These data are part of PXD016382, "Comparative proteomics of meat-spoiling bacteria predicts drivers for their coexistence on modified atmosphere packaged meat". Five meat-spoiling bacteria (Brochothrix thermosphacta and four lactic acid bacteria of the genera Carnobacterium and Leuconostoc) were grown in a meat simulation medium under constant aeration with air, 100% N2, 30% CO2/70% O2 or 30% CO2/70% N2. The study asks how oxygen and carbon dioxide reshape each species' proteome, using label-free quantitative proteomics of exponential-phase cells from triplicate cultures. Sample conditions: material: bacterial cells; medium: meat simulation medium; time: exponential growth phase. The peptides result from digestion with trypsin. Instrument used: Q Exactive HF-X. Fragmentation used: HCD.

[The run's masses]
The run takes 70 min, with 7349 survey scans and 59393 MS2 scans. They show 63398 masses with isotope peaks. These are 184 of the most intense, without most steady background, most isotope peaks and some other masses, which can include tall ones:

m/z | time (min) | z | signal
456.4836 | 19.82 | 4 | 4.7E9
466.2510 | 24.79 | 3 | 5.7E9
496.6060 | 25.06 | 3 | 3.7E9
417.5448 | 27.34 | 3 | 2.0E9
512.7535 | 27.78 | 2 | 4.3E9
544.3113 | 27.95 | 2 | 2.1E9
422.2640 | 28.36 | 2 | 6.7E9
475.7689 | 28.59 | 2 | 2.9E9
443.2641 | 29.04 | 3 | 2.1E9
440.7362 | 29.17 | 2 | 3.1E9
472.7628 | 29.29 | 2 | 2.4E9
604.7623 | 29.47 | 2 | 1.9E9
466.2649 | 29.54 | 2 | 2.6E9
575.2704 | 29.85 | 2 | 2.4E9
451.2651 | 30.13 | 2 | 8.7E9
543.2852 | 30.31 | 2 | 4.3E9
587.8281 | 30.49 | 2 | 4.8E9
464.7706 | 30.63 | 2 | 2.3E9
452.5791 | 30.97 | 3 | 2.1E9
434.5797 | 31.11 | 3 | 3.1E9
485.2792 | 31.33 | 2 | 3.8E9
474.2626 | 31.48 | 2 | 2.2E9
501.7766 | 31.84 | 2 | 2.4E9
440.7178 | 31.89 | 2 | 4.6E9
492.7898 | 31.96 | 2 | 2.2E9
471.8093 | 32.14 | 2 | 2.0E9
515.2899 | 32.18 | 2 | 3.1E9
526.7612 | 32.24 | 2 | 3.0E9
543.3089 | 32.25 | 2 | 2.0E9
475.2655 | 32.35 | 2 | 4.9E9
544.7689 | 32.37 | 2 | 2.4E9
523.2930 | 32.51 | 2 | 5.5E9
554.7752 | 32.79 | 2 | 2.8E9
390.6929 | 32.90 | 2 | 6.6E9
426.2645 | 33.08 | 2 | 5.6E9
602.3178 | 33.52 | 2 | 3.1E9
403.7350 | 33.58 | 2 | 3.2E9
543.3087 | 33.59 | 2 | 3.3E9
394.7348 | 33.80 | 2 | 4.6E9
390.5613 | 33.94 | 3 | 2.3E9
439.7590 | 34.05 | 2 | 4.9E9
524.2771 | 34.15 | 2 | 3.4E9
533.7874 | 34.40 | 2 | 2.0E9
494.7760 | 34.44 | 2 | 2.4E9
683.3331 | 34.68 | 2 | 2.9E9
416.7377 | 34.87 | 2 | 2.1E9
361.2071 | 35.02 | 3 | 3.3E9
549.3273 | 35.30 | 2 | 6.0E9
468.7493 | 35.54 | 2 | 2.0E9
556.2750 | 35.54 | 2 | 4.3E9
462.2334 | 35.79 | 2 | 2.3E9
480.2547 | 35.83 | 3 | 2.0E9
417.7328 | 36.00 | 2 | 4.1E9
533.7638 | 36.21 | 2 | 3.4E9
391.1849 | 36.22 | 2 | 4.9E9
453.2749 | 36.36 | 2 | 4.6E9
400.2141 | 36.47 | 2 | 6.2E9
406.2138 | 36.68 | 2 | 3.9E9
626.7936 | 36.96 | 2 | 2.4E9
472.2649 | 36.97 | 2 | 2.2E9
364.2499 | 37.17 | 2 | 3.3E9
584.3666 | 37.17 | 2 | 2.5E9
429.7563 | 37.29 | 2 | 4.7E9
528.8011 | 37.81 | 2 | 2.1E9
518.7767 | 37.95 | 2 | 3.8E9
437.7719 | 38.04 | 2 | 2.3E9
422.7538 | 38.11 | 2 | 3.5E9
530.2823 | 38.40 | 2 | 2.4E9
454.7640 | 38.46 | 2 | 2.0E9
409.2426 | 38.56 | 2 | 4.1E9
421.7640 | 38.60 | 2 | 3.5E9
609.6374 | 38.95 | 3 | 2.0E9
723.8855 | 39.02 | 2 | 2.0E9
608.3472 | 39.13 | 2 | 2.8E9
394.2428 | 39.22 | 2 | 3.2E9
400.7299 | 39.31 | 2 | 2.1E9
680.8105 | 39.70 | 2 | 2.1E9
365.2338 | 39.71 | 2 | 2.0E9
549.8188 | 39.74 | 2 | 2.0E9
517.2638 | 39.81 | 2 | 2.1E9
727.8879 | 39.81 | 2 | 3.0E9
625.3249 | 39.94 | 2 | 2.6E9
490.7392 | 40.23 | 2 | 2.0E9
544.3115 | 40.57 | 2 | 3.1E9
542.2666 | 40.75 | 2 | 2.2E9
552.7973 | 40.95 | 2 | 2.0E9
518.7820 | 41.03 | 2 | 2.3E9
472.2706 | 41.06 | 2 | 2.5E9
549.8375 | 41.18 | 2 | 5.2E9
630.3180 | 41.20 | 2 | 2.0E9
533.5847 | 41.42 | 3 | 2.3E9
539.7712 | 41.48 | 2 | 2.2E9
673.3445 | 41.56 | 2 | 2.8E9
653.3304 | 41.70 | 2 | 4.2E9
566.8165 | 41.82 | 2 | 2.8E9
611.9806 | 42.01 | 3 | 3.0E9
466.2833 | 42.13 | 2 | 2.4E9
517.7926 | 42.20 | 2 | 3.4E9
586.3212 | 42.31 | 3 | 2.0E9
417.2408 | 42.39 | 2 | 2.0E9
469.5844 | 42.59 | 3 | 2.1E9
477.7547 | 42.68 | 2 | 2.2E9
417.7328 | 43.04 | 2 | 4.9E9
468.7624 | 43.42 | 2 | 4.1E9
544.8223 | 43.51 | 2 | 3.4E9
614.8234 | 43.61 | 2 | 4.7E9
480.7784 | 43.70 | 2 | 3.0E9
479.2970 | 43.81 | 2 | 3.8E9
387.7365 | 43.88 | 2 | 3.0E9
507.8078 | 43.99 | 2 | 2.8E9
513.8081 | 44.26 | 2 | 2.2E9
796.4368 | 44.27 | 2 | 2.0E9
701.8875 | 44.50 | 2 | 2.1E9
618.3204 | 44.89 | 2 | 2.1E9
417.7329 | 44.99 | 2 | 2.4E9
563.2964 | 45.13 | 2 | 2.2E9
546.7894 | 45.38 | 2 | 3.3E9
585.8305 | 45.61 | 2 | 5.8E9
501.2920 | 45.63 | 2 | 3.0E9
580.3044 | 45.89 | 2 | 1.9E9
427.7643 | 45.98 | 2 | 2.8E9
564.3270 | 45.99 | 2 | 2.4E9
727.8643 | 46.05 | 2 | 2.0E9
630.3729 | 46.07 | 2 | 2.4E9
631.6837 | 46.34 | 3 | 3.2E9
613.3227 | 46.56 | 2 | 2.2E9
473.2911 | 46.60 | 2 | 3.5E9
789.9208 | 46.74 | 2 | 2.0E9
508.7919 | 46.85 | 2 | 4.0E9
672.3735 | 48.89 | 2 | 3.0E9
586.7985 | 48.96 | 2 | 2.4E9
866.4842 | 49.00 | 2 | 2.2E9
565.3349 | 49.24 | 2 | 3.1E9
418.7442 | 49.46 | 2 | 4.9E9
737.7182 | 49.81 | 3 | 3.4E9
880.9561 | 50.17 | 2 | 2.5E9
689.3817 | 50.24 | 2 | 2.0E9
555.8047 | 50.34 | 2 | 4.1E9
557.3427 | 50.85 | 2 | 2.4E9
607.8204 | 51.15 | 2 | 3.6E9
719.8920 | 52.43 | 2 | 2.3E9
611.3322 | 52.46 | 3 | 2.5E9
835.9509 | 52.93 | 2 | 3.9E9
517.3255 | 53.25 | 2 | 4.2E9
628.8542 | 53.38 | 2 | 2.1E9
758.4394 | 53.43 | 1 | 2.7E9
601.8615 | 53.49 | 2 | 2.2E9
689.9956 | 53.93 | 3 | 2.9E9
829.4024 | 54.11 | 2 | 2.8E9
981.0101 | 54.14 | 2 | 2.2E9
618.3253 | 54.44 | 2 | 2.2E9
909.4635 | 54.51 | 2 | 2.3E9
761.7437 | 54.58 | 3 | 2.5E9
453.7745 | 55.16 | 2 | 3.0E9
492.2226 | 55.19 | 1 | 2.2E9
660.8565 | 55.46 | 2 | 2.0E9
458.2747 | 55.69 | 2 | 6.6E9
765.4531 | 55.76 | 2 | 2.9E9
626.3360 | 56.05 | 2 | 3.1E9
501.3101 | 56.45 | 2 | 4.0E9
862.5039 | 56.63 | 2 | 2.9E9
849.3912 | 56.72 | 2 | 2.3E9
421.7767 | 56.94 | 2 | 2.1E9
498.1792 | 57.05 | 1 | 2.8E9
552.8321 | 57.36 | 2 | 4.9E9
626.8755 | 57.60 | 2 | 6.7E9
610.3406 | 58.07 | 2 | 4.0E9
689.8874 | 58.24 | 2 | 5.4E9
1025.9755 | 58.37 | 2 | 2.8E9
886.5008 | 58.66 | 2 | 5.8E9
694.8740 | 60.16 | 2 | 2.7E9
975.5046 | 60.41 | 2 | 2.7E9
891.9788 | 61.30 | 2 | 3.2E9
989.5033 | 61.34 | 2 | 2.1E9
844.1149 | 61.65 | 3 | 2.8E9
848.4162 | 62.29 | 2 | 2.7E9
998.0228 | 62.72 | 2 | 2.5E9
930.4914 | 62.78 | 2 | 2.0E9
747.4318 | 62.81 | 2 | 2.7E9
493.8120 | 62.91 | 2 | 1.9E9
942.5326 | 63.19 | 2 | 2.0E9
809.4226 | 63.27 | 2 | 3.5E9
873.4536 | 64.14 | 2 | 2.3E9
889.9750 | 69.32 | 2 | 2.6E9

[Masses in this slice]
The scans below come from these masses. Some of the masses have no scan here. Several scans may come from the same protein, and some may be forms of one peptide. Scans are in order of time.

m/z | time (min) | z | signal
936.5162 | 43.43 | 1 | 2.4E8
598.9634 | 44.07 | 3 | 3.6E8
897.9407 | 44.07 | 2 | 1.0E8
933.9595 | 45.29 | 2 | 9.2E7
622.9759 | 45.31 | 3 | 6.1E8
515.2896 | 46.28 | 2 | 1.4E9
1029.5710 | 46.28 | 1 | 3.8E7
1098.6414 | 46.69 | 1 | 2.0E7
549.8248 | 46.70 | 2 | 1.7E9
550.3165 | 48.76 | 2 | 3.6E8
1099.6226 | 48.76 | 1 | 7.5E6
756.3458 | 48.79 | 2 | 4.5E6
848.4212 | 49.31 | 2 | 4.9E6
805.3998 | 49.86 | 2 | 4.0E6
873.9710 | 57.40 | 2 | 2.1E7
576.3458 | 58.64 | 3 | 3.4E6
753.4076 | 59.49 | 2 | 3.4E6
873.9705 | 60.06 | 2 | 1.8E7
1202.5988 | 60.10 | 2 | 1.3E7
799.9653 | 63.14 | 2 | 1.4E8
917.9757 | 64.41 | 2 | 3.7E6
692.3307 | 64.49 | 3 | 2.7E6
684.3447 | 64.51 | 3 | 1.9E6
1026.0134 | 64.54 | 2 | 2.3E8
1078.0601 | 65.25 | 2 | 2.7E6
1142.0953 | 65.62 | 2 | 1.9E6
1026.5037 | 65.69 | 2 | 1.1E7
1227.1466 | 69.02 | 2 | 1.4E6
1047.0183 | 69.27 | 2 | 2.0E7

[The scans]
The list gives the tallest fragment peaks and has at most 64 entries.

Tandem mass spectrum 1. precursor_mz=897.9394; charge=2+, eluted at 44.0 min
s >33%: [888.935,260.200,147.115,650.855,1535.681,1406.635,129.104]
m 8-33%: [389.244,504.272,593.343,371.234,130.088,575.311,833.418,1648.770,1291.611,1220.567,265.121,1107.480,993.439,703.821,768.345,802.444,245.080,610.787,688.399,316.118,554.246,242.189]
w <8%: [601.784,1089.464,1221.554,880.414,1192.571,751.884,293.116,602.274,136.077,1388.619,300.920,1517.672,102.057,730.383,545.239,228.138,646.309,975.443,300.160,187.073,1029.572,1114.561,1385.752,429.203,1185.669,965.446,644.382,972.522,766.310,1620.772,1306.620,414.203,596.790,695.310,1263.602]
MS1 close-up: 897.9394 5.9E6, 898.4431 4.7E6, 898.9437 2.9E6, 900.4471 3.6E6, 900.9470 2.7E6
Best match: EYSDDRNINLADELK
Confidence: confident
Source protein: 30S ribosomal protein S1 (rpsA, A0A9Q3SY01)
Fragment matches: 102.057 (a1), 129.104 (y1-H2O), 130.088 (y1-NH3), 136.077 (Imm-Y), 147.115 (y1), 187.073 (internal-AD), 228.138 (internal-NI), 242.189 (y2-H2O), 245.080 (internal-DE), 260.200 (y2), 265.121 (a2), 293.116 (b2), 300.160 (internal-LAD), 316.118 (internal-ADE), 371.234 (y3-H2O), 389.244 (y3), 414.203 (internal-NLAD), 429.203 (internal-LADE), 504.272 (y4), 545.239 (b9-H2O(2+)), 554.246 (b9(2+)), 575.311 (y5), 593.343 (y10(2+)), 601.784 (b10-H2O(2+)), 602.274 (b10-NH3(2+)), 610.787 (b10(2+)), 646.309 (b11(2+)), 650.855 (y11(2+)), 688.399 (y6), 695.310 (b12-NH3(2+)), 703.821 (b12(2+)), 751.884 (y13(2+)), 766.310 (b6), 768.345 (b13(2+)), 802.444 (y7), 833.418 (y14(2+)), 888.935 (precursor-H2O(2+)), 965.446 (a8), 993.439 (b8), 1029.572 (y9), 1089.464 (b9-H2O), 1107.480 (b9), 1185.669 (y10), 1192.571 (a10), 1220.567 (b10), 1291.611 (b11), 1388.619 (b12-H2O), 1406.635 (b12), 1517.672 (b13-H2O), 1535.681 (b13), 1620.772 (a14), 1648.770 (b14)

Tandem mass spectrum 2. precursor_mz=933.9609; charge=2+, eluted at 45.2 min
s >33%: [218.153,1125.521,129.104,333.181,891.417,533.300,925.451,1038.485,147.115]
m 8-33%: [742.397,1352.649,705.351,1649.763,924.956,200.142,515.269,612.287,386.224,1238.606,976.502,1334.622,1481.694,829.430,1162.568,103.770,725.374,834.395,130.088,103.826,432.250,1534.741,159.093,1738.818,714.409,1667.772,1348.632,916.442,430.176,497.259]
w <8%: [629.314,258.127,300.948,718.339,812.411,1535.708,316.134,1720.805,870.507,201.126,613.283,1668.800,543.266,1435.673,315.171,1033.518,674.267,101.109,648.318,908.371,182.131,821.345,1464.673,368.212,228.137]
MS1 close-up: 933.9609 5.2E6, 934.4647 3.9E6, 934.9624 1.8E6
Best match: KAWENLSFGEGDTVDAK
Confidence: confident
Source protein: 30S ribosomal protein S1 (rpsA, A0A9Q3SY01)
Fragment matches: 101.109 (a1), 129.104 (y1-H2O), 130.088 (y1-NH3), 147.115 (y1), 159.093 (Imm-W), 182.131 (b2-H2O), 200.142 (b2), 201.126 (y2-NH3), 218.153 (y2), 228.137 (internal-NL), 258.127 (internal-AW), 315.171 (y3-H2O), 316.134 (internal-WE), 333.181 (y3), 368.212 (b3-H2O), 386.224 (b3), 430.176 (internal-WEN), 432.250 (y4), 497.259 (b4-H2O), 515.269 (b4), 533.300 (y5), 543.266 (internal-WENL), 612.287 (b5-NH3), 629.314 (b5), 705.351 (y7), 718.339 (b13(2+)), 725.374 (b6-NH3), 742.397 (b6), 812.411 (b7-NH3), 829.430 (b7), 834.395 (y8), 891.417 (y9), 924.956 (precursor-H2O(2+)), 925.451 (precursor-NH3(2+)), 976.502 (b8), 1033.518 (b9), 1038.485 (y10), 1125.521 (y11), 1162.568 (b10), 1238.606 (y12), 1334.622 (b12), 1352.649 (y13), 1435.673 (b13), 1464.673 (y14-NH3), 1481.694 (y14), 1534.741 (b14), 1649.763 (b15), 1667.772 (y15), 1720.805 (b16), 1738.818 (y16)

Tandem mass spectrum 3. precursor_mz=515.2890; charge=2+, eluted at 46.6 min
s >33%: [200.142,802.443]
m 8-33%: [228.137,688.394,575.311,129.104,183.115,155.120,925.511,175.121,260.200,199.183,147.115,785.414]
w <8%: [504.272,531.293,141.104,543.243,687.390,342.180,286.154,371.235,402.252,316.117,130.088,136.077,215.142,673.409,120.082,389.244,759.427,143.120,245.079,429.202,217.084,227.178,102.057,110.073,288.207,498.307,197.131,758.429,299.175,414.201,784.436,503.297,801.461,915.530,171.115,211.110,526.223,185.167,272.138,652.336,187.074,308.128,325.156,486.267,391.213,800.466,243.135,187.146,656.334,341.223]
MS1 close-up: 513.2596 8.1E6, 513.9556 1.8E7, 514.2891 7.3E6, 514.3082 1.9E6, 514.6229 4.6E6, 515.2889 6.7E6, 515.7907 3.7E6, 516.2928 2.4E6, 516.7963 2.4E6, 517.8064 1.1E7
Relative to scan 1, the neutral mass is about 765.30 Da lighter. Shared peaks include scan 1's y1, y2, y3, y4, y5, y6 and y7. Shifted by that mass: scan 1's b8 to 228.137 (b2 here), b9 to 342.180 (b3 here).
Best match: NINLADELK
Confidence: confident
Source protein: 30S ribosomal protein S1 (rpsA, A0A9Q3SY01)
Fragment matches: 102.057 (Imm-E), 129.104 (y1-H2O), 130.088 (y1-NH3), 147.115 (y1), 187.074 (internal-AD), 200.142 (a2), 211.110 (b2-NH3), 215.142 (internal-EL-CO), 217.084 (internal-DE-CO), 228.137 (b2), 243.135 (internal-EL), 245.079 (internal-DE), 260.200 (y2), 299.175 (internal-NLA), 316.117 (internal-ADE), 325.156 (b3-NH3), 341.223 (internal-INL), 342.180 (b3), 371.235 (y3-H2O), 389.244 (y3), 414.201 (internal-NLAD), 429.202 (internal-LADE), 504.272 (y4), 575.311 (y5), 688.394 (y6), 784.436 (y7-H2O), 785.414 (y7-NH3), 802.443 (y7), 915.530 (y8)
Further peaks fit a co-eluting peptide: LM(+15.99)HGLTLAGVELNR, charge 3, m/z 513.96; its peaks: 175.121 (y1), 402.252 (y3), 531.293 (y4), 687.390 (y6), 758.429 (y7)

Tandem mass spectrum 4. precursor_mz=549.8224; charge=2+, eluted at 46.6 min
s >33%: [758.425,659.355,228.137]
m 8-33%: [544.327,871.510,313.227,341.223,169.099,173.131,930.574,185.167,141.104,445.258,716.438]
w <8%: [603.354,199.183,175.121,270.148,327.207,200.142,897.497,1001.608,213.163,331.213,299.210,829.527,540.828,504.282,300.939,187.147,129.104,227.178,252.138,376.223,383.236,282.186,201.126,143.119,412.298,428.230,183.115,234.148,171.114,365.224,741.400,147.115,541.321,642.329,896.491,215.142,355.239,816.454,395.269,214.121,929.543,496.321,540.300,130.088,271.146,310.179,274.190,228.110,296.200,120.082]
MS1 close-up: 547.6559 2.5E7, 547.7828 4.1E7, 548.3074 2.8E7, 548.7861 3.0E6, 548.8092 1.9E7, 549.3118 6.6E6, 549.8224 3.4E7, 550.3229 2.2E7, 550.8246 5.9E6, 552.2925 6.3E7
Best match: GGLIVDVNGVR
Confidence: confident
Source protein: 30S ribosomal protein S1 (rpsA, A0A9Q3SY01)
Fragment matches: 143.119 (internal-GL-CO), 171.114 (internal-GL), 175.121 (y1), 185.167 (internal-IV-CO), 199.183 (internal-LI-CO), 200.142 (a3), 213.163 (internal-IV), 214.121 (internal-VN), 227.178 (internal-LI), 228.137 (b3), 271.146 (internal-VNG), 274.190 (y2), 313.227 (a4), 331.213 (y3), 341.223 (b4), 428.230 (y4-NH3), 445.258 (y4), 544.327 (y5), 642.329 (y6-NH3), 659.355 (y6), 741.400 (y7-NH3), 758.425 (y7), 871.510 (y8)

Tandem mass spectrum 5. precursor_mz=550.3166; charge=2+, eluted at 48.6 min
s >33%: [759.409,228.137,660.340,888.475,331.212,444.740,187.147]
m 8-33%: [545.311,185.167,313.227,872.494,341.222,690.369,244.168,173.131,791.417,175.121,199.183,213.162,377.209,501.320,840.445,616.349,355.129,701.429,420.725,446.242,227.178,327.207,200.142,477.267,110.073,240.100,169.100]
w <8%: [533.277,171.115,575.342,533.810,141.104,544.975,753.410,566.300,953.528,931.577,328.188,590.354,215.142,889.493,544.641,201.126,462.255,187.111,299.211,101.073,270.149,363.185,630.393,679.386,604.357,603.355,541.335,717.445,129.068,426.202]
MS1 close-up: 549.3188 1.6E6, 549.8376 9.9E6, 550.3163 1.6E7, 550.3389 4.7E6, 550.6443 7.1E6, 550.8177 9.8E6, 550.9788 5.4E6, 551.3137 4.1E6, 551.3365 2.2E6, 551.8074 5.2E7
Relative to scan 4, this peptide measures about 0.99 Da heavier. Shared peaks include that scan's b3, b4, y1 and y3. Moved by the same mass: scan 4's y4 to 446.242, y5 to 545.311, y6 to 660.340, y7 to 759.409, y8 to 872.494.
Best match: GGLIVDVN(+0.98)GVR
Confidence: confident
Source protein: 30S ribosomal protein S1 (rpsA, A0A9Q3SY01)
Fragment matches: 175.121 (y1), 200.142 (a3), 228.137 (b3), 313.227 (a4), 328.188 (internal-IVD), 331.212 (y3), 341.222 (b4), 446.242 (y4), 545.311 (y5), 660.340 (y6), 759.409 (y7), 872.494 (y8)

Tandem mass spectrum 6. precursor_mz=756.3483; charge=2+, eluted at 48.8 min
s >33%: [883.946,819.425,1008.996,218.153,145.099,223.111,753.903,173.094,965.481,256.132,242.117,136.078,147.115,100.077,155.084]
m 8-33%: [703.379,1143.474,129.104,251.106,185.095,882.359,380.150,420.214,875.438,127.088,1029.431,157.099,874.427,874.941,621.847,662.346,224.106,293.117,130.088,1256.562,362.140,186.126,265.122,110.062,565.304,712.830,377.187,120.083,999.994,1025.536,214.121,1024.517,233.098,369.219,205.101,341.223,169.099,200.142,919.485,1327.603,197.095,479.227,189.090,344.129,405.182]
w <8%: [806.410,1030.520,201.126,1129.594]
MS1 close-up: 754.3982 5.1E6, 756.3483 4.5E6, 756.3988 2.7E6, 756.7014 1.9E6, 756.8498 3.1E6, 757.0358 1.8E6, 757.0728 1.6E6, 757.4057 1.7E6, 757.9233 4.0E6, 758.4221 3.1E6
Best match: no reliable match

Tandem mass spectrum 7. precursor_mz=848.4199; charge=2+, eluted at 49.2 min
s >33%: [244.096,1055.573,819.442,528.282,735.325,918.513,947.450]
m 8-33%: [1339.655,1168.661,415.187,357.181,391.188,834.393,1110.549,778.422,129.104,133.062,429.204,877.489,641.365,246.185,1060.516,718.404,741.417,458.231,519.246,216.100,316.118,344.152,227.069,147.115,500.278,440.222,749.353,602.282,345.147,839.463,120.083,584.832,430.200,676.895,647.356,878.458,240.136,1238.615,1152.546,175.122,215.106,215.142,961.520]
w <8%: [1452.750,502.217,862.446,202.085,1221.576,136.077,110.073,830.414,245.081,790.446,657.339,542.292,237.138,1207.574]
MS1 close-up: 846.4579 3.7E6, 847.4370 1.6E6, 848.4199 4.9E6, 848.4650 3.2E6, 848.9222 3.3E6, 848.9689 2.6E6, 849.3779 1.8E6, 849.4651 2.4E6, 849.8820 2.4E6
Best match: DQLTQYLVSEQKED
Confidence: confident
Source protein: 2-dehydro-3-deoxygluconate kinase (C122C_1986, A0A9Q3SX53)
Fragment matches: 136.077 (Imm-Y), 216.100 (a2), 227.069 (b2-NH3), 244.096 (b2), 245.081 (y2-H2O), 345.147 (internal-SEQ), 357.181 (b3), 391.188 (y3), 440.222 (b4-H2O), 458.231 (b4), 502.217 (y4-NH3), 519.246 (y4), 735.325 (y6), 749.353 (b6), 834.393 (y7), 862.446 (b7), 961.520 (b8), 1110.549 (y9), 1221.576 (y10-NH3), 1238.615 (y10), 1339.655 (y11), 1452.750 (y12)
Further peaks fit a co-eluting peptide: VDEALIHVTASALSNR, charge 2, m/z 848.46; its peaks: 175.122 (y1), 215.106 (b2), 344.152 (b3), 415.187 (b4), 647.356 (y6), 778.422 (b7), 819.442 (y8), 877.489 (b8), 918.513 (y9), 1055.573 (y10), 1168.661 (y11)

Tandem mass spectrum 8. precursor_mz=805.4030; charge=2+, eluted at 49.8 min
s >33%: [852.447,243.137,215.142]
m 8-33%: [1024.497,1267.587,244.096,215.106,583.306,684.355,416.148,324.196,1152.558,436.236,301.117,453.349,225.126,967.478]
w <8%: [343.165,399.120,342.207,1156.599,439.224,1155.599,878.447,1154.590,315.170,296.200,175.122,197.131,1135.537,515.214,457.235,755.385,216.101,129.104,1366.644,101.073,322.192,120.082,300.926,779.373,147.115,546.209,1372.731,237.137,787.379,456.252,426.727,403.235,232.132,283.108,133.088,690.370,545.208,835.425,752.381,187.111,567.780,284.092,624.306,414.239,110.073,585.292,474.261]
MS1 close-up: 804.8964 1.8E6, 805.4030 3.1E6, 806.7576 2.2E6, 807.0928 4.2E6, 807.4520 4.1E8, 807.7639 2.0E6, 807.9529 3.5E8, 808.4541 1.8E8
Best match: ELVDQGDPATFNFR isolated at M+1
Confidence: confident
Source protein: 2-dehydro-3-deoxygluconate kinase (C122C_1986, A0A9Q3SX53)
Fragment matches: 101.073 (Imm-Q), 120.082 (Imm-F), 175.122 (y1), 187.111 (internal-VD-CO), 215.106 (internal-VD), 215.142 (a2), 216.101 (internal-DQ-CO), 225.126 (b2-H2O), 243.137 (b2), 244.096 (internal-DQ), 301.117 (internal-DQG), 322.192 (y2), 324.196 (b3-H2O), 342.207 (b3), 343.165 (internal-VDQ), 416.148 (internal-DQGD), 426.727 (y7(2+)), 436.236 (y3), 439.224 (b4-H2O), 456.252 (internal-LVDQ), 457.235 (b4), 567.780 (y10-H2O(2+)), 583.306 (y4), 585.292 (b5), 624.306 (b6-H2O), 684.355 (y5), 835.425 (y7-NH3), 852.447 (y7), 967.478 (y8), 1024.497 (y9), 1135.537 (y10-NH3), 1152.558 (y10), 1267.587 (y11), 1366.644 (y12)

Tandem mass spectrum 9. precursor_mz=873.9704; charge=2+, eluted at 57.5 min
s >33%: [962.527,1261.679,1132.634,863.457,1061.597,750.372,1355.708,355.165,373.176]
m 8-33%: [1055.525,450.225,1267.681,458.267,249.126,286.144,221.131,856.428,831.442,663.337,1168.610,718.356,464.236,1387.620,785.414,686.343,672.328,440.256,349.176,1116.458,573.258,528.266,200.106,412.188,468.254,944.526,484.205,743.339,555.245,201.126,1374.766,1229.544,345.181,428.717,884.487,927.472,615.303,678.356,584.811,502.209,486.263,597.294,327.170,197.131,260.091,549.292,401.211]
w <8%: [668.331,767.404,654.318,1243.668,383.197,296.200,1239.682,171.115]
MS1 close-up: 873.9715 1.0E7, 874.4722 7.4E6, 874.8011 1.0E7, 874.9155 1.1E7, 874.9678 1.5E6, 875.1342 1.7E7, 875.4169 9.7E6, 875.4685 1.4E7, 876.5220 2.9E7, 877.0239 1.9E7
Best match: IGDSIEAVVISNVTSDK
Confidence: confident
Source protein: 30S ribosomal protein S1 (rpsA, A0A9Q3SY01)
Fragment matches: 171.115 (b2), 201.126 (internal-SI), 260.091 (internal-GDS), 286.144 (b3), 345.181 (a4), 349.176 (y3), 355.165 (b4-H2O), 373.176 (b4), 450.225 (y4), 458.267 (a5), 468.254 (b5-H2O), 486.263 (b5), 549.292 (y5), 597.294 (b6-H2O), 615.303 (b6), 663.337 (y6), 668.331 (b7-H2O), 686.343 (b7), 750.372 (y7), 767.404 (b8-H2O), 785.414 (b8), 863.457 (y8), 884.487 (b9), 962.527 (y9), 1061.597 (y10), 1132.634 (y11), 1243.668 (y12-H2O), 1261.679 (y12), 1374.766 (y13)
Further peaks fit a co-eluting peptide: DRNDELIAQLVPENAILAQNSNGK, charge 3, m/z 874.80; its peaks: 718.356 (y7), 743.339 (b6), 831.442 (y8), 856.428 (b7), 944.526 (y9), 1055.525 (b9), 1168.610 (b10), 1267.681 (b11), 1355.708 (y13)

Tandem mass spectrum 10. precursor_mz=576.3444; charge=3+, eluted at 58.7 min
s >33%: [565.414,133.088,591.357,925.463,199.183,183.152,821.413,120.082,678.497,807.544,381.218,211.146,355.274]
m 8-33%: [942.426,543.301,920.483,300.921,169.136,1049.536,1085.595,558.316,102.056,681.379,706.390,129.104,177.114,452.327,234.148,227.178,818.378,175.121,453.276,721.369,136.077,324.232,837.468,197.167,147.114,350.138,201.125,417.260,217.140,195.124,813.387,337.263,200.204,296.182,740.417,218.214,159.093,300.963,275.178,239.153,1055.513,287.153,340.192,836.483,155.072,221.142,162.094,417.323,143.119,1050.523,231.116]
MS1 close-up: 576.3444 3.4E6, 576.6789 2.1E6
Best match: KLIPLIEVDDPIFSK
Confidence: confident
Source protein: PTS system, trehalose-specific IIB component / PTS system, trehalose-specific IIC component (C122C_1553, A0ABM9V784)
Fragment matches: 102.056 (Imm-E), 120.082 (Imm-F), 129.104 (y1-H2O), 147.114 (y1), 169.136 (b3-H2O(2+)), 234.148 (y2), 296.182 (y5(2+)), 324.232 (internal-LIP), 337.263 (b3-H2O), 355.274 (b3), 381.218 (y3), 452.327 (b4), 453.276 (internal-PLIE), 565.414 (b5), 591.357 (y5), 678.497 (b6), 706.390 (y6), 807.544 (b7), 821.413 (y7), 920.483 (y8), 1049.536 (y9)

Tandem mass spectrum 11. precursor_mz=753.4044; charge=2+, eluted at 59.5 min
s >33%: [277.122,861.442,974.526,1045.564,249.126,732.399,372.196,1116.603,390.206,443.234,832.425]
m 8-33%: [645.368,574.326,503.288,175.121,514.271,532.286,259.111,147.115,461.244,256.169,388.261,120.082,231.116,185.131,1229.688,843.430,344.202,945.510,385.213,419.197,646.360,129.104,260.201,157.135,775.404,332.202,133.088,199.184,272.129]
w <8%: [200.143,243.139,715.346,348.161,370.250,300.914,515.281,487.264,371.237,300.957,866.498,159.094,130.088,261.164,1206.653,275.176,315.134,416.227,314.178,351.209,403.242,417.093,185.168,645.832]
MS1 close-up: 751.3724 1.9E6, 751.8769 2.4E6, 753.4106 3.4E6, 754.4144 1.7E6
Best match: EFLAALESAADQIK
Confidence: confident
Source protein: 30S ribosomal protein S1 (rpsA, A0A9Q3SY01)
Fragment matches: 120.082 (Imm-F), 129.104 (y1-H2O), 130.088 (y1-NH3), 147.115 (y1), 157.135 (internal-LA-CO), 185.131 (internal-LA), 249.126 (a2), 256.169 (internal-LAA), 259.111 (b2-H2O), 260.201 (y2), 261.164 (internal-FL), 277.122 (b2), 315.134 (internal-ADQ), 332.202 (internal-FLA), 370.250 (y3-H2O), 371.237 (y3-NH3), 372.196 (b3-H2O), 385.213 (internal-AALE), 388.261 (y3), 390.206 (b3), 403.242 (internal-FLAA), 443.234 (b4-H2O), 461.244 (b4), 503.288 (y4), 514.271 (b5-H2O), 532.286 (b5), 574.326 (y5), 645.368 (b6), 732.399 (y7), 843.430 (b8-H2O), 861.442 (b8), 974.526 (y9), 1045.564 (y10), 1116.603 (y11), 1229.688 (y12)

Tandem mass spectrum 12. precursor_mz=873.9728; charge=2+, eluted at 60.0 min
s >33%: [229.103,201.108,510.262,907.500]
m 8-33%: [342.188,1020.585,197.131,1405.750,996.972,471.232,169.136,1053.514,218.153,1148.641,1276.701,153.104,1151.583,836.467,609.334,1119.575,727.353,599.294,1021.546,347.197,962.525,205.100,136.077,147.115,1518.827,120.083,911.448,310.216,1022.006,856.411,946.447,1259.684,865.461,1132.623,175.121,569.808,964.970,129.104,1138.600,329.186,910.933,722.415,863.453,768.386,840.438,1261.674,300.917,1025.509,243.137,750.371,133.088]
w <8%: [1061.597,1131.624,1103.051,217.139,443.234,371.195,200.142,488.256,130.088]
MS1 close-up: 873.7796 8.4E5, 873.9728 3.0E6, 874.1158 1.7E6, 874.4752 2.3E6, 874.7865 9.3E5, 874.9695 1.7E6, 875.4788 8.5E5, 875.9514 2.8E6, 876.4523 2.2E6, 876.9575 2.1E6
Best match: PMIEQQLANLVYEAK
Confidence: probable
Fragment matches: 129.104 (y1-H2O), 130.088 (y1-NH3), 136.077 (Imm-Y), 147.115 (y1), 200.142 (y2-H2O), 201.108 (a2), 218.153 (y2), 229.103 (b2), 243.137 (internal-IE), 329.186 (y3-H2O), 342.188 (b3), 347.197 (y3), 371.195 (internal-IEQ), 443.234 (a4), 471.232 (b4), 510.262 (y4), 599.294 (b5), 609.334 (y5), 722.415 (y6), 727.353 (b6), 836.467 (y7), 840.438 (b7), 865.461 (precursor-NH3(2+)), 907.500 (y8), 1020.585 (y9), 1025.509 (b9), 1131.624 (y10-NH3), 1138.600 (b10), 1148.641 (y10), 1259.684 (y11-NH3), 1276.701 (y11), 1405.750 (y12), 1518.827 (y13)

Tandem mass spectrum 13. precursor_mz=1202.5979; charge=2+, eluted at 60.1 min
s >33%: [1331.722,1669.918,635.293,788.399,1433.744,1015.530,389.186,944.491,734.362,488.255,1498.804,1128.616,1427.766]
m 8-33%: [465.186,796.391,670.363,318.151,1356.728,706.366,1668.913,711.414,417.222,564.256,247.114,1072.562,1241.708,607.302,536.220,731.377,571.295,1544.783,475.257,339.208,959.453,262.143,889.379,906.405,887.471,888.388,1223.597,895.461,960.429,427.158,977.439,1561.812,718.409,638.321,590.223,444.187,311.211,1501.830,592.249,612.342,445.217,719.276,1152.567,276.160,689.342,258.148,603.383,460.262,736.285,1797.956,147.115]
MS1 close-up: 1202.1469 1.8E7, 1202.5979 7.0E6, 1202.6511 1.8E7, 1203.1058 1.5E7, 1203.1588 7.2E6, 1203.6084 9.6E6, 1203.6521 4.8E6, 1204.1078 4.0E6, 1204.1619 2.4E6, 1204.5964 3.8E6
Best match: GSGNQYEGLAADIIAGVGGAQNVDK
Confidence: probable
Source protein: PTS system, trehalose-specific IIB component / PTS system, trehalose-specific IIC component (C122C_1553, A0ABM9V784)
Fragment matches: 147.115 (y1), 262.143 (y2), 427.158 (b5-NH3), 444.187 (b5), 475.257 (y4), 590.223 (b6-NH3), 719.276 (b7-NH3), 731.377 (y7), 788.399 (y8), 887.471 (y9), 888.388 (b9-H2O), 889.379 (b9-NH3), 906.405 (b9), 944.491 (y10), 977.439 (b10), 1015.530 (y11), 1128.616 (y12), 1241.708 (y13), 1356.728 (y14), 1427.766 (y15), 1498.804 (y16), 1668.913 (y18), 1797.956 (y19)
Further peaks fit a co-eluting peptide: VLSLGSTALQPLAEQVGTSFQEK, charge 2, m/z 1202.16; its peaks: 276.160 (y2), 638.321 (y5), 796.391 (y7), 895.461 (y8), 1152.567 (y10), 1223.597 (y11), 1433.744 (y13), 1561.812 (y14)

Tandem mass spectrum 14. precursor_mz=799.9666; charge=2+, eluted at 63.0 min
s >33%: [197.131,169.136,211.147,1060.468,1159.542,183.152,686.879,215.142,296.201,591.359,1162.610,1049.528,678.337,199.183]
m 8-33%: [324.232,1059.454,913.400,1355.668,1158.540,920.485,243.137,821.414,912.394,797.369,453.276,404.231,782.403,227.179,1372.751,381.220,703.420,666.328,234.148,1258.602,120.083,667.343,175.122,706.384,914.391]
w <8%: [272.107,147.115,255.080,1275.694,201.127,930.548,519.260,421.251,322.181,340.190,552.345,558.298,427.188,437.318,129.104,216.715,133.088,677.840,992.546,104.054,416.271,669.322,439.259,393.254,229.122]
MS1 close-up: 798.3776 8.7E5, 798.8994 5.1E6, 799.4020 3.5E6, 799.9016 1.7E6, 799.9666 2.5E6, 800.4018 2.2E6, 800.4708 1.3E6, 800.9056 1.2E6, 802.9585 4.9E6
Compared with scan 10, the neutral mass is about 128.09 Da lighter. The peaks in common include that scan's y1, y2, y3, y5, y6, y7, y8 and y9. Shifted by that mass: scan 10's b3 to 227.179 (b2 here), b4 to 324.232 (b3 here), b5 to 437.318 (b4 here).
Best match: LIPLIEVDDPIFSK
Confidence: confident
Source protein: PTS system, trehalose-specific IIB component / PTS system, trehalose-specific IIC component (C122C_1553, A0ABM9V784)
Fragment matches: 120.083 (Imm-F), 129.104 (y1-H2O), 147.115 (y1), 199.183 (a2), 227.179 (b2), 234.148 (y2), 324.232 (b3), 381.220 (y3), 427.188 (internal-VDDP), 437.318 (b4), 453.276 (internal-PLIE), 552.345 (internal-PLIEV), 591.359 (y5), 686.879 (y12(2+)), 706.384 (y6), 821.414 (y7), 920.485 (y8), 1049.528 (y9), 1162.610 (y10), 1275.694 (y11), 1372.751 (y12)

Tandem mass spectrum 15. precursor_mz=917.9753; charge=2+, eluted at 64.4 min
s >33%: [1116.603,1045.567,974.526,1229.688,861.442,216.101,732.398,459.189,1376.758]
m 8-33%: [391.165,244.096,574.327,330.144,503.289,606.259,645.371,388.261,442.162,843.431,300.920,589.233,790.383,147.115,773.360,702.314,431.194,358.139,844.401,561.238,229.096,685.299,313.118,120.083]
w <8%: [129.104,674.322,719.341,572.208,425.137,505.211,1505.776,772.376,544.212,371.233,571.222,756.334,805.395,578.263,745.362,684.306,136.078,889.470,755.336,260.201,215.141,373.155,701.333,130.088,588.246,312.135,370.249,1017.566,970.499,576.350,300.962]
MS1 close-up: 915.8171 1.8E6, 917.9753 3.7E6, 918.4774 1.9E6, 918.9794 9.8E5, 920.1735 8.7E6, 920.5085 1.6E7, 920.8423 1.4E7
Against scan 11, the neutral mass is about 329.14 Da heavier. The peaks in common include scan 11's y3, y4, y5, y7, y9, y10, y11 and y12. Moved by the same mass: that scan's b2 to 606.259 (b5 here), b3 to 719.341 (b6 here), b4 to 790.383 (b7 here).
Best match: TNNEFLAALESAADQIK
Confidence: confident
Source protein: 30S ribosomal protein S1 (rpsA, A0A9Q3SY01)
Fragment matches: 120.083 (Imm-F), 129.104 (y1-H2O), 130.088 (y1-NH3), 147.115 (y1), 216.101 (b2), 229.096 (internal-NN), 244.096 (internal-NE), 260.201 (y2), 312.135 (b3-H2O), 313.118 (b3-NH3), 330.144 (b3), 358.139 (internal-NNE), 370.249 (y3-H2O), 371.233 (y3-NH3), 373.155 (internal-NEF-H2O), 388.261 (y3), 391.165 (internal-NEF), 431.194 (a4), 442.162 (b4-NH3), 459.189 (b4), 503.289 (y4), 505.211 (internal-NNEF), 574.327 (y5), 578.263 (a5), 588.246 (b5-H2O), 589.233 (b5-NH3), 606.259 (b5), 701.333 (b6-H2O), 702.314 (b6-NH3), 719.341 (b6), 732.398 (y7), 772.376 (b7-H2O), 773.360 (b7-NH3), 790.383 (b7), 843.431 (y8-H2O), 844.401 (b8-NH3), 861.442 (y8), 974.526 (y9), 1045.567 (y10), 1116.603 (y11), 1229.688 (y12), 1376.758 (y13)

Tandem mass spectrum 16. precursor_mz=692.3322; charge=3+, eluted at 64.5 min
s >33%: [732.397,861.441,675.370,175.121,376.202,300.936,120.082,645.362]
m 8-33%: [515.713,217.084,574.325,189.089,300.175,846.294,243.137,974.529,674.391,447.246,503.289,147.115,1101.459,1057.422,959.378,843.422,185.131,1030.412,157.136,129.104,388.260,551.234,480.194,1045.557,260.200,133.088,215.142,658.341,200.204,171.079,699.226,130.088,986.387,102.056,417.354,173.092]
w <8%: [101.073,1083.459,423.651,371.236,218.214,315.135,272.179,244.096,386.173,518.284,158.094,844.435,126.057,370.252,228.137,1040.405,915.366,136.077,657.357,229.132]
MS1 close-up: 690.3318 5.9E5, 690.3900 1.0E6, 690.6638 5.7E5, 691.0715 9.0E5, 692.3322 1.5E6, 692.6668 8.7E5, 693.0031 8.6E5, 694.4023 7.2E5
Relative to scan 15, the neutral mass is about 240.04 Da heavier. The peaks in common include that scan's y2, y3, y4, y5, y7, y8, y9 and y10. Moved by the same mass: that scan's b4 to 699.226 (b6 here), b5 to 846.294 (b7 here), b6 to 959.378 (b8 here), b7 to 1030.412 (b9 here).
Best match: SETNNEFLAALESAADQIK with an aluminium ion in place of three protons (+23.958 Da); the site is not settled
Confidence: probable
Source protein: 30S ribosomal protein S1 (rpsA, A0A9Q3SY01)
Fragment matches: 101.073 (Imm-Q), 102.056 (Imm-E), 120.082 (Imm-F), 129.104 (y1-H2O), 130.088 (y1-NH3), 147.115 (y1), 157.136 (internal-LA-CO), 185.131 (internal-LA), 189.089 (a2), 215.142 (internal-LE-CO), 217.084 (b2), 243.137 (internal-LE), 244.096 (internal-DQ), 260.200 (y2), 315.135 (internal-ADQ), 370.252 (y3-H2O), 371.236 (y3-NH3), 386.173 (internal-AADQ), 388.260 (y3), 503.289 (y4), 574.325 (y5), 645.362 (y6), 699.226 (b6), 732.397 (y7), 843.422 (y8-H2O), 846.294 (b7), 861.441 (y8), 959.378 (b8), 974.529 (y9), 1030.412 (b9), 1045.557 (y10), 1083.459 (b10-H2O), 1101.459 (b10)

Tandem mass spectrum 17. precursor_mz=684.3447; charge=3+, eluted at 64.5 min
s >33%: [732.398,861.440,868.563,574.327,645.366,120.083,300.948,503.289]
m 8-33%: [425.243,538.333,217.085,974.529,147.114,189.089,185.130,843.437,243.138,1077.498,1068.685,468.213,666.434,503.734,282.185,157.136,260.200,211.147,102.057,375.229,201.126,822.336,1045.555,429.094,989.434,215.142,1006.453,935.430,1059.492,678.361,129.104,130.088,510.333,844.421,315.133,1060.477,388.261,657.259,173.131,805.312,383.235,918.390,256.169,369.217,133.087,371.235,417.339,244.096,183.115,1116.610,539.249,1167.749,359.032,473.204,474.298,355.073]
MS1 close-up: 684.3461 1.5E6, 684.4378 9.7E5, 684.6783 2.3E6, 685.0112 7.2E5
Compared with scan 16, this peptide measures about 23.96 Da lighter. Recurring here: scan 16's y3, y4, y5, y6, y7, y8, y9 and y10. Moved by the same mass: scan 16's b7 to 822.336, b8 to 935.430, b9 to 1006.453, b10 to 1077.498.
Best match: SETNNEFLAALESAADQIK
Confidence: confident
Source protein: 30S ribosomal protein S1 (rpsA, A0A9Q3SY01)
Fragment matches: 102.057 (Imm-E), 120.083 (Imm-F), 129.104 (y1-H2O), 130.088 (y1-NH3), 147.114 (y1), 157.136 (internal-LA-CO), 185.130 (internal-LA), 189.089 (a2), 215.142 (internal-LE-CO), 217.085 (b2), 243.138 (internal-LE), 244.096 (internal-NE), 256.169 (internal-LAA), 260.200 (y2), 315.133 (internal-ADQ), 371.235 (y3-NH3), 388.261 (y3), 503.289 (y4), 574.327 (y5), 645.366 (y6), 657.259 (b6-H2O), 732.398 (y7), 805.312 (b7-NH3), 822.336 (b7), 843.437 (y8-H2O), 844.421 (y8-NH3), 861.440 (y8), 918.390 (b8-NH3), 935.430 (b8), 974.529 (y9), 989.434 (b9-NH3), 1006.453 (b9), 1045.555 (y10), 1059.492 (b10-H2O), 1060.477 (b10-NH3), 1077.498 (b10), 1116.610 (y11)

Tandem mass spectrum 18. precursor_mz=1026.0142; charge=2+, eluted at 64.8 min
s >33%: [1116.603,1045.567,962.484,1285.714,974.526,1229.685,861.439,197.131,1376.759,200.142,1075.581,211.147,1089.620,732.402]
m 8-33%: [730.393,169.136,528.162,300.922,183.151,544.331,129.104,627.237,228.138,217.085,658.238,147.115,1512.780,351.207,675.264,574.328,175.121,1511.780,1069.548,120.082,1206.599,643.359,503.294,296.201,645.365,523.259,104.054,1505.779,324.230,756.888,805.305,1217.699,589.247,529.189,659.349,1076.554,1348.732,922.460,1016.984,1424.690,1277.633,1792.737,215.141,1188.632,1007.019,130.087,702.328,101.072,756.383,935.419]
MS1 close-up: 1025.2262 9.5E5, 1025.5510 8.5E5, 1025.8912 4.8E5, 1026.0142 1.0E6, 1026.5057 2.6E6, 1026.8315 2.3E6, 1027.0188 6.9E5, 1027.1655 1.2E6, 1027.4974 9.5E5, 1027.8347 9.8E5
Same neutral mass as scan 17, in a different charge state and at about the same time. Shared peaks include scan 17's y4, y5, y6, y7, y8, y9, y10 and y11.
Best match: SETNNEFLAALESAADQIK
Confidence: confident
Source protein: 30S ribosomal protein S1 (rpsA, A0A9Q3SY01)
Fragment matches: 101.072 (Imm-Q), 120.082 (Imm-F), 129.104 (y1-H2O), 130.087 (y1-NH3), 147.115 (y1), 217.085 (b2), 503.294 (y4), 529.189 (b5-NH3), 574.328 (y5), 645.365 (y6), 658.238 (b6-NH3), 675.264 (b6), 732.402 (y7), 805.305 (b7-NH3), 861.439 (y8), 935.419 (b8), 974.526 (y9), 1045.567 (y10), 1116.603 (y11), 1229.685 (y12), 1376.759 (y13)

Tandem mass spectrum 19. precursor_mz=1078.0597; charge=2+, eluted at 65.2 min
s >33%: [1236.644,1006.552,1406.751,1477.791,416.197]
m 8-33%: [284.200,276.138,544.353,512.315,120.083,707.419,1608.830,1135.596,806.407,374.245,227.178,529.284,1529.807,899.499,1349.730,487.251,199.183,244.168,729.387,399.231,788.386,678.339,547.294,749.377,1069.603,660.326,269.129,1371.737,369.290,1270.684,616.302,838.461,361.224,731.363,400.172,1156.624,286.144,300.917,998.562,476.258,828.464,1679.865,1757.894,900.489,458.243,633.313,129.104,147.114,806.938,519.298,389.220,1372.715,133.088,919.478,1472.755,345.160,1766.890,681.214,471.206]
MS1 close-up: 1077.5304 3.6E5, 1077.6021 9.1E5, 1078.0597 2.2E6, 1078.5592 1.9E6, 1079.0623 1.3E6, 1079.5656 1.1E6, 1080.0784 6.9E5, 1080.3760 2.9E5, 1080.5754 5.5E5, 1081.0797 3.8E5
Best match: AGFLSAMAGITEPAMYGINLK
Confidence: confident
Source protein: PTS system, trehalose-specific IIB component / PTS system, trehalose-specific IIC component (C122C_1553, A0ABM9V784)
Fragment matches: 120.083 (Imm-F), 129.104 (y1-H2O), 147.114 (y1), 276.138 (b3), 374.245 (y3), 389.220 (b4), 458.243 (b5-H2O), 476.258 (b5), 519.298 (a6), 529.284 (b6-H2O), 544.353 (y5), 547.294 (b6), 633.313 (internal-PAMYGI), 660.326 (b7-H2O), 678.339 (b7), 707.419 (y6), 731.363 (b8-H2O), 749.377 (b8), 788.386 (b9-H2O), 838.461 (y7), 919.478 (b10), 1006.552 (y9), 1135.596 (y10), 1236.644 (y11), 1349.730 (y12), 1406.751 (y13), 1477.791 (y14), 1608.830 (y15), 1679.865 (y16), 1766.890 (y17)

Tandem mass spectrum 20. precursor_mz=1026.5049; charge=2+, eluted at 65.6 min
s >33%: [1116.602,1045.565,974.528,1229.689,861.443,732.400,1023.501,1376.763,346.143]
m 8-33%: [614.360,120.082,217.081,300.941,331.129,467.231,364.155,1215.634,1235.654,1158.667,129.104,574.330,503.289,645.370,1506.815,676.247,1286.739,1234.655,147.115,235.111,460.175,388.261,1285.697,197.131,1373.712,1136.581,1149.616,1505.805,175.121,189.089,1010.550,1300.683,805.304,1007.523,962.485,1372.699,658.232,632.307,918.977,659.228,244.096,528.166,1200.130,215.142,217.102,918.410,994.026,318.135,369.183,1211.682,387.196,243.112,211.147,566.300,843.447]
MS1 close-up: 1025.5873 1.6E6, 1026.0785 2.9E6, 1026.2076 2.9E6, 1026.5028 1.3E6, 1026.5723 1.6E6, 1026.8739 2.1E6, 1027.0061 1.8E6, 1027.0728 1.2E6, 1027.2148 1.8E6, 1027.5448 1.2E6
Compared with scan 18, this peptide measures about 0.98 Da heavier. Shared peaks include that scan's y6, y7, y8, y9, y10, y11, y12 and y13. Shifted by that mass: scan 18's b6 to 676.247.
Best match: SETN(+0.98)NEFLAALESAADQIK
Confidence: likely
Alternative assignments: SETNN(+0.98)EFLAALESAADQIK [unlikely]
Source protein: 30S ribosomal protein S1 (rpsA, A0A9Q3SY01)
Fragment matches (first sequence): 120.082 (Imm-F), 129.104 (y1-H2O), 147.115 (y1), 189.089 (a2), 217.081 (b2), 244.096 (internal-NE), 318.135 (b3), 331.129 (internal-TN(+0.98)N), 388.261 (y3), 460.175 (internal-ETN(+0.98)N), 503.289 (y4), 574.330 (y5), 645.370 (y6), 658.232 (b6-H2O), 659.228 (b6-NH3), 676.247 (b6), 732.400 (y7), 805.304 (b7-H2O), 861.443 (y8), 974.528 (y9), 1045.565 (y10), 1116.602 (y11), 1211.682 (y12-H2O), 1229.689 (y12), 1376.763 (y13), 1505.805 (y14), 1506.815 (y14 isotope)

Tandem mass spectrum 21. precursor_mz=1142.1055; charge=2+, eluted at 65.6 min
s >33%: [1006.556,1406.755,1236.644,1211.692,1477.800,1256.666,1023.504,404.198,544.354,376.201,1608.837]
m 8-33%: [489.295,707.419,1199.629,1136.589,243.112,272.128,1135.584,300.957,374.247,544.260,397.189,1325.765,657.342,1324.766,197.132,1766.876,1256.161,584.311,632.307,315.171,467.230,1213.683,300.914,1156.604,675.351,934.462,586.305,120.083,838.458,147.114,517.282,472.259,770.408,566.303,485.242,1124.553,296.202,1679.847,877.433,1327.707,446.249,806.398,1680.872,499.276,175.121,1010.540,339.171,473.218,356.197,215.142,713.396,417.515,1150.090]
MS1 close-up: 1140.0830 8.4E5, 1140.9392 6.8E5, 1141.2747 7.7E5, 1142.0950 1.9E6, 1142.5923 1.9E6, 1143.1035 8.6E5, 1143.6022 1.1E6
Relative to scan 19, this peptide measures about 128.09 Da heavier. The peaks in common include scan 19's y9, y10, y11, y13, y14, y15, y16 and y17.
Best match: AGAGFLSAMAGITEPAMYGINLK
Confidence: probable
Source protein: PTS system, trehalose-specific IIB component / PTS system, trehalose-specific IIC component (C122C_1553, A0ABM9V784)
Fragment matches: 120.083 (Imm-F), 147.114 (y1), 197.132 (internal-IT-H2O), 215.142 (internal-IT), 374.247 (y3), 376.201 (a5), 404.198 (b5), 499.276 (b6-H2O), 517.282 (b6), 544.354 (y5), 586.305 (b7-H2O), 657.342 (b8-H2O), 675.351 (b8), 707.419 (y6), 806.398 (b9), 838.458 (y7), 877.433 (b10), 934.462 (b11), 1006.556 (y9), 1135.584 (y10), 1136.589 (y10 isotope), 1236.644 (y11), 1406.755 (y13), 1477.800 (y14), 1608.837 (y15), 1679.847 (y16), 1766.876 (y17)

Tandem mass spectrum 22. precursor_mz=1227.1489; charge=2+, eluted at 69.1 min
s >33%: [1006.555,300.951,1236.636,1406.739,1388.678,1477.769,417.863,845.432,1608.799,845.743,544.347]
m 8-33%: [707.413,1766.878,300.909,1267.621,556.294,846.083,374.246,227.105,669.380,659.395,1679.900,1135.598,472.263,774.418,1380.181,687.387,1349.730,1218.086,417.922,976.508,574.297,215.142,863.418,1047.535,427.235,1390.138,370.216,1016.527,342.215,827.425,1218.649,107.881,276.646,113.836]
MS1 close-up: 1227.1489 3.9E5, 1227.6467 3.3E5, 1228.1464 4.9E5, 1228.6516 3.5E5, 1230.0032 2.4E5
Against scan 21, this peptide measures about 170.09 Da heavier. Shared peaks include that scan's y5, y6, y9, y10, y11, y13, y14 and y17. Moved by the same mass: that scan's b5 to 574.297 (b7 here), b10 to 1047.535 (b12 here).
Best match: GLAGAGFLSAMAGITEPAMYGINLK
Confidence: confident
Source protein: PTS system, trehalose-specific IIB component / PTS system, trehalose-specific IIC component (C122C_1553, A0ABM9V784)
Fragment matches: 215.142 (internal-IT), 227.105 (internal-EP), 342.215 (a5), 370.216 (b5), 374.246 (y3), 427.235 (b6), 544.347 (y5), 556.294 (b7-H2O), 574.297 (b7), 659.395 (a8), 669.380 (b8-H2O), 687.387 (b8), 707.413 (y6), 774.418 (b9), 827.425 (b10-H2O), 976.508 (b11), 1006.555 (y9), 1047.535 (b12), 1135.598 (y10), 1218.649 (precursor-NH3(2+)), 1236.636 (y11), 1349.730 (y12), 1406.739 (y13), 1477.769 (y14), 1608.799 (y15), 1766.878 (y17)

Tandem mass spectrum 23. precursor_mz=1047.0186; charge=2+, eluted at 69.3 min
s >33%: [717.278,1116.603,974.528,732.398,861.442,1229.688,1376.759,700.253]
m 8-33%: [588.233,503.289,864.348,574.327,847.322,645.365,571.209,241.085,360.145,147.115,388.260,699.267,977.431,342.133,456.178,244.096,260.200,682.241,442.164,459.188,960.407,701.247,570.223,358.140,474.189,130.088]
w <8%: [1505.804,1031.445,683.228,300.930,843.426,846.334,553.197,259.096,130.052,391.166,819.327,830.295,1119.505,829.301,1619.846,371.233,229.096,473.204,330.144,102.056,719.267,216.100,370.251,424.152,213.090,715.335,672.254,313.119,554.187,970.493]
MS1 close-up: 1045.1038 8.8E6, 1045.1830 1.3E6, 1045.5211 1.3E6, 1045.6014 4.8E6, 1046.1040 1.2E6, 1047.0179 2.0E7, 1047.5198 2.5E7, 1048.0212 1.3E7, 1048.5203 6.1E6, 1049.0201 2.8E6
Relative to scan 18, this peptide measures about 42.01 Da heavier. Shared peaks include that scan's y5, y6, y7, y8, y9, y11, y12 and y13. Moved by the same mass: scan 18's b2 to 259.096, b6 to 717.278, b8 to 977.431.
Best match: (+42.01)-SETNNEFLAALESAADQIK
Confidence: confident
Source protein: 30S ribosomal protein S1 (rpsA, A0A9Q3SY01)
Fragment matches: 102.056 (a1), 130.052 (b1), 130.088 (y1-NH3), 147.115 (y1), 216.100 (internal-TN), 229.096 (internal-NN), 241.085 (b2-H2O), 244.096 (internal-NE), 259.096 (b2), 260.200 (y2), 330.144 (internal-TNN), 342.133 (b3-H2O), 358.140 (internal-NNE), 360.145 (b3), 370.251 (y3-H2O), 371.233 (y3-NH3), 388.260 (y3), 391.166 (internal-NEF), 456.178 (b4-H2O), 459.188 (internal-ETNN), 474.189 (b4), 503.289 (y4), 570.223 (b5-H2O), 571.209 (b5-NH3), 574.327 (y5), 588.233 (b5), 645.365 (y6), 699.267 (b6-H2O), 700.253 (b6-NH3), 717.278 (b6), 732.398 (y7), 843.426 (y8-H2O), 846.334 (b7-H2O), 847.322 (b7-NH3), 861.442 (y8), 864.348 (b7), 960.407 (b8-NH3), 974.528 (y9), 977.431 (b8), 1031.445 (b9-NH3), 1116.603 (y11), 1119.505 (b10), 1229.688 (y12), 1376.759 (y13), 1505.804 (y14), 1619.846 (y15)

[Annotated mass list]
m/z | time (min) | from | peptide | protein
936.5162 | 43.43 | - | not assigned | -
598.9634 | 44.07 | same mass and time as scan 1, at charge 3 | EYSDDRNINLADELK | rpsA
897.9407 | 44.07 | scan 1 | EYSDDRNINLADELK | rpsA
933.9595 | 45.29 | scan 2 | KAWENLSFGEGDTVDAK | rpsA
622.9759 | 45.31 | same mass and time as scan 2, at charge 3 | KAWENLSFGEGDTVDAK | rpsA
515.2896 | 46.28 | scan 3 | NINLADELK | rpsA
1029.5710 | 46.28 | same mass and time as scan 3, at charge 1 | NINLADELK | rpsA
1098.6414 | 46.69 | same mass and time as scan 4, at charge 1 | GGLIVDVNGVR | rpsA
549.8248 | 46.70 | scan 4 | GGLIVDVNGVR | rpsA
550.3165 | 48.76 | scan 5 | GGLIVDVN(+0.98)GVR | rpsA
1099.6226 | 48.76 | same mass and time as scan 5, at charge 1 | GGLIVDVN(+0.98)GVR | rpsA
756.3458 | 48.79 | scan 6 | not assigned | -
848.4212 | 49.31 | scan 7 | DQLTQYLVSEQKED | 2-dehydro-3-deoxygluconate kinase (A0A9Q3SX53)
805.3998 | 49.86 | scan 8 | ELVDQGDPATFNFR isolated at M+1 | 2-dehydro-3-deoxygluconate kinase (A0A9Q3SX53)
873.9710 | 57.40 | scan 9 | IGDSIEAVVISNVTSDK | rpsA
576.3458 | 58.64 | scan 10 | KLIPLIEVDDPIFSK | PTS system, trehalose-specific IIB component / PTS system, trehalose-specific IIC component (A0ABM9V784)
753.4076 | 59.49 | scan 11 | EFLAALESAADQIK | rpsA
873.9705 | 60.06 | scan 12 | PMIEQQLANLVYEAK | -
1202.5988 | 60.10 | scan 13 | GSGNQYEGLAADIIAGVGGAQNVDK | PTS system, trehalose-specific IIB component / PTS system, trehalose-specific IIC component (A0ABM9V784)
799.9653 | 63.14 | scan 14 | LIPLIEVDDPIFSK | PTS system, trehalose-specific IIB component / PTS system, trehalose-specific IIC component (A0ABM9V784)
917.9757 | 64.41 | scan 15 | TNNEFLAALESAADQIK | rpsA
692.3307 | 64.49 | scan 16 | SETNNEFLAALESAADQIK and an aluminium ion in place of three protons (+23.958 Da), position not fixed by the fragments | rpsA
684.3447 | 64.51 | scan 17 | SETNNEFLAALESAADQIK | rpsA
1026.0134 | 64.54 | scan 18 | SETNNEFLAALESAADQIK | rpsA
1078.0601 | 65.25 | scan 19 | AGFLSAMAGITEPAMYGINLK | PTS system, trehalose-specific IIB component / PTS system, trehalose-specific IIC component (A0ABM9V784)
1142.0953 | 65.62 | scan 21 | AGAGFLSAMAGITEPAMYGINLK | PTS system, trehalose-specific IIB component / PTS system, trehalose-specific IIC component (A0ABM9V784)
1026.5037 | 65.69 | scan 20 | SETN(+0.98)NEFLAALESAADQIK (site uncertain) | rpsA
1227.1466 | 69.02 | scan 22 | GLAGAGFLSAMAGITEPAMYGINLK | PTS system, trehalose-specific IIB component / PTS system, trehalose-specific IIC component (A0ABM9V784)
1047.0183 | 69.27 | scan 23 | (+42.01)-SETNNEFLAALESAADQIK | rpsA

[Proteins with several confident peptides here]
- Scans 1, 2, 3, 4, 5, 9, 11, 15, 16, 17, 18, 20 and 23: 8 peptides of 30S ribosomal protein S1 (rpsA, A0A9Q3SY01). These scans cover residues 2-20, 54-85, 101-117 and 124-134 of its 397 residues.
- Scans 7 and 8: 2 peptides of 2-dehydro-3-deoxygluconate kinase (C122C_1986, A0A9Q3SX53). These scans cover residues 94-107 and 307-320 of its 320 residues.
- Scans 10, 13, 14, 19, 21 and 22: 6 peptides of PTS system, trehalose-specific IIB component / PTS system, trehalose-specific IIC component (C122C_1553, A0ABM9V784). These scans cover residues 13-27, 167-191 and 560-584 of its 682 residues.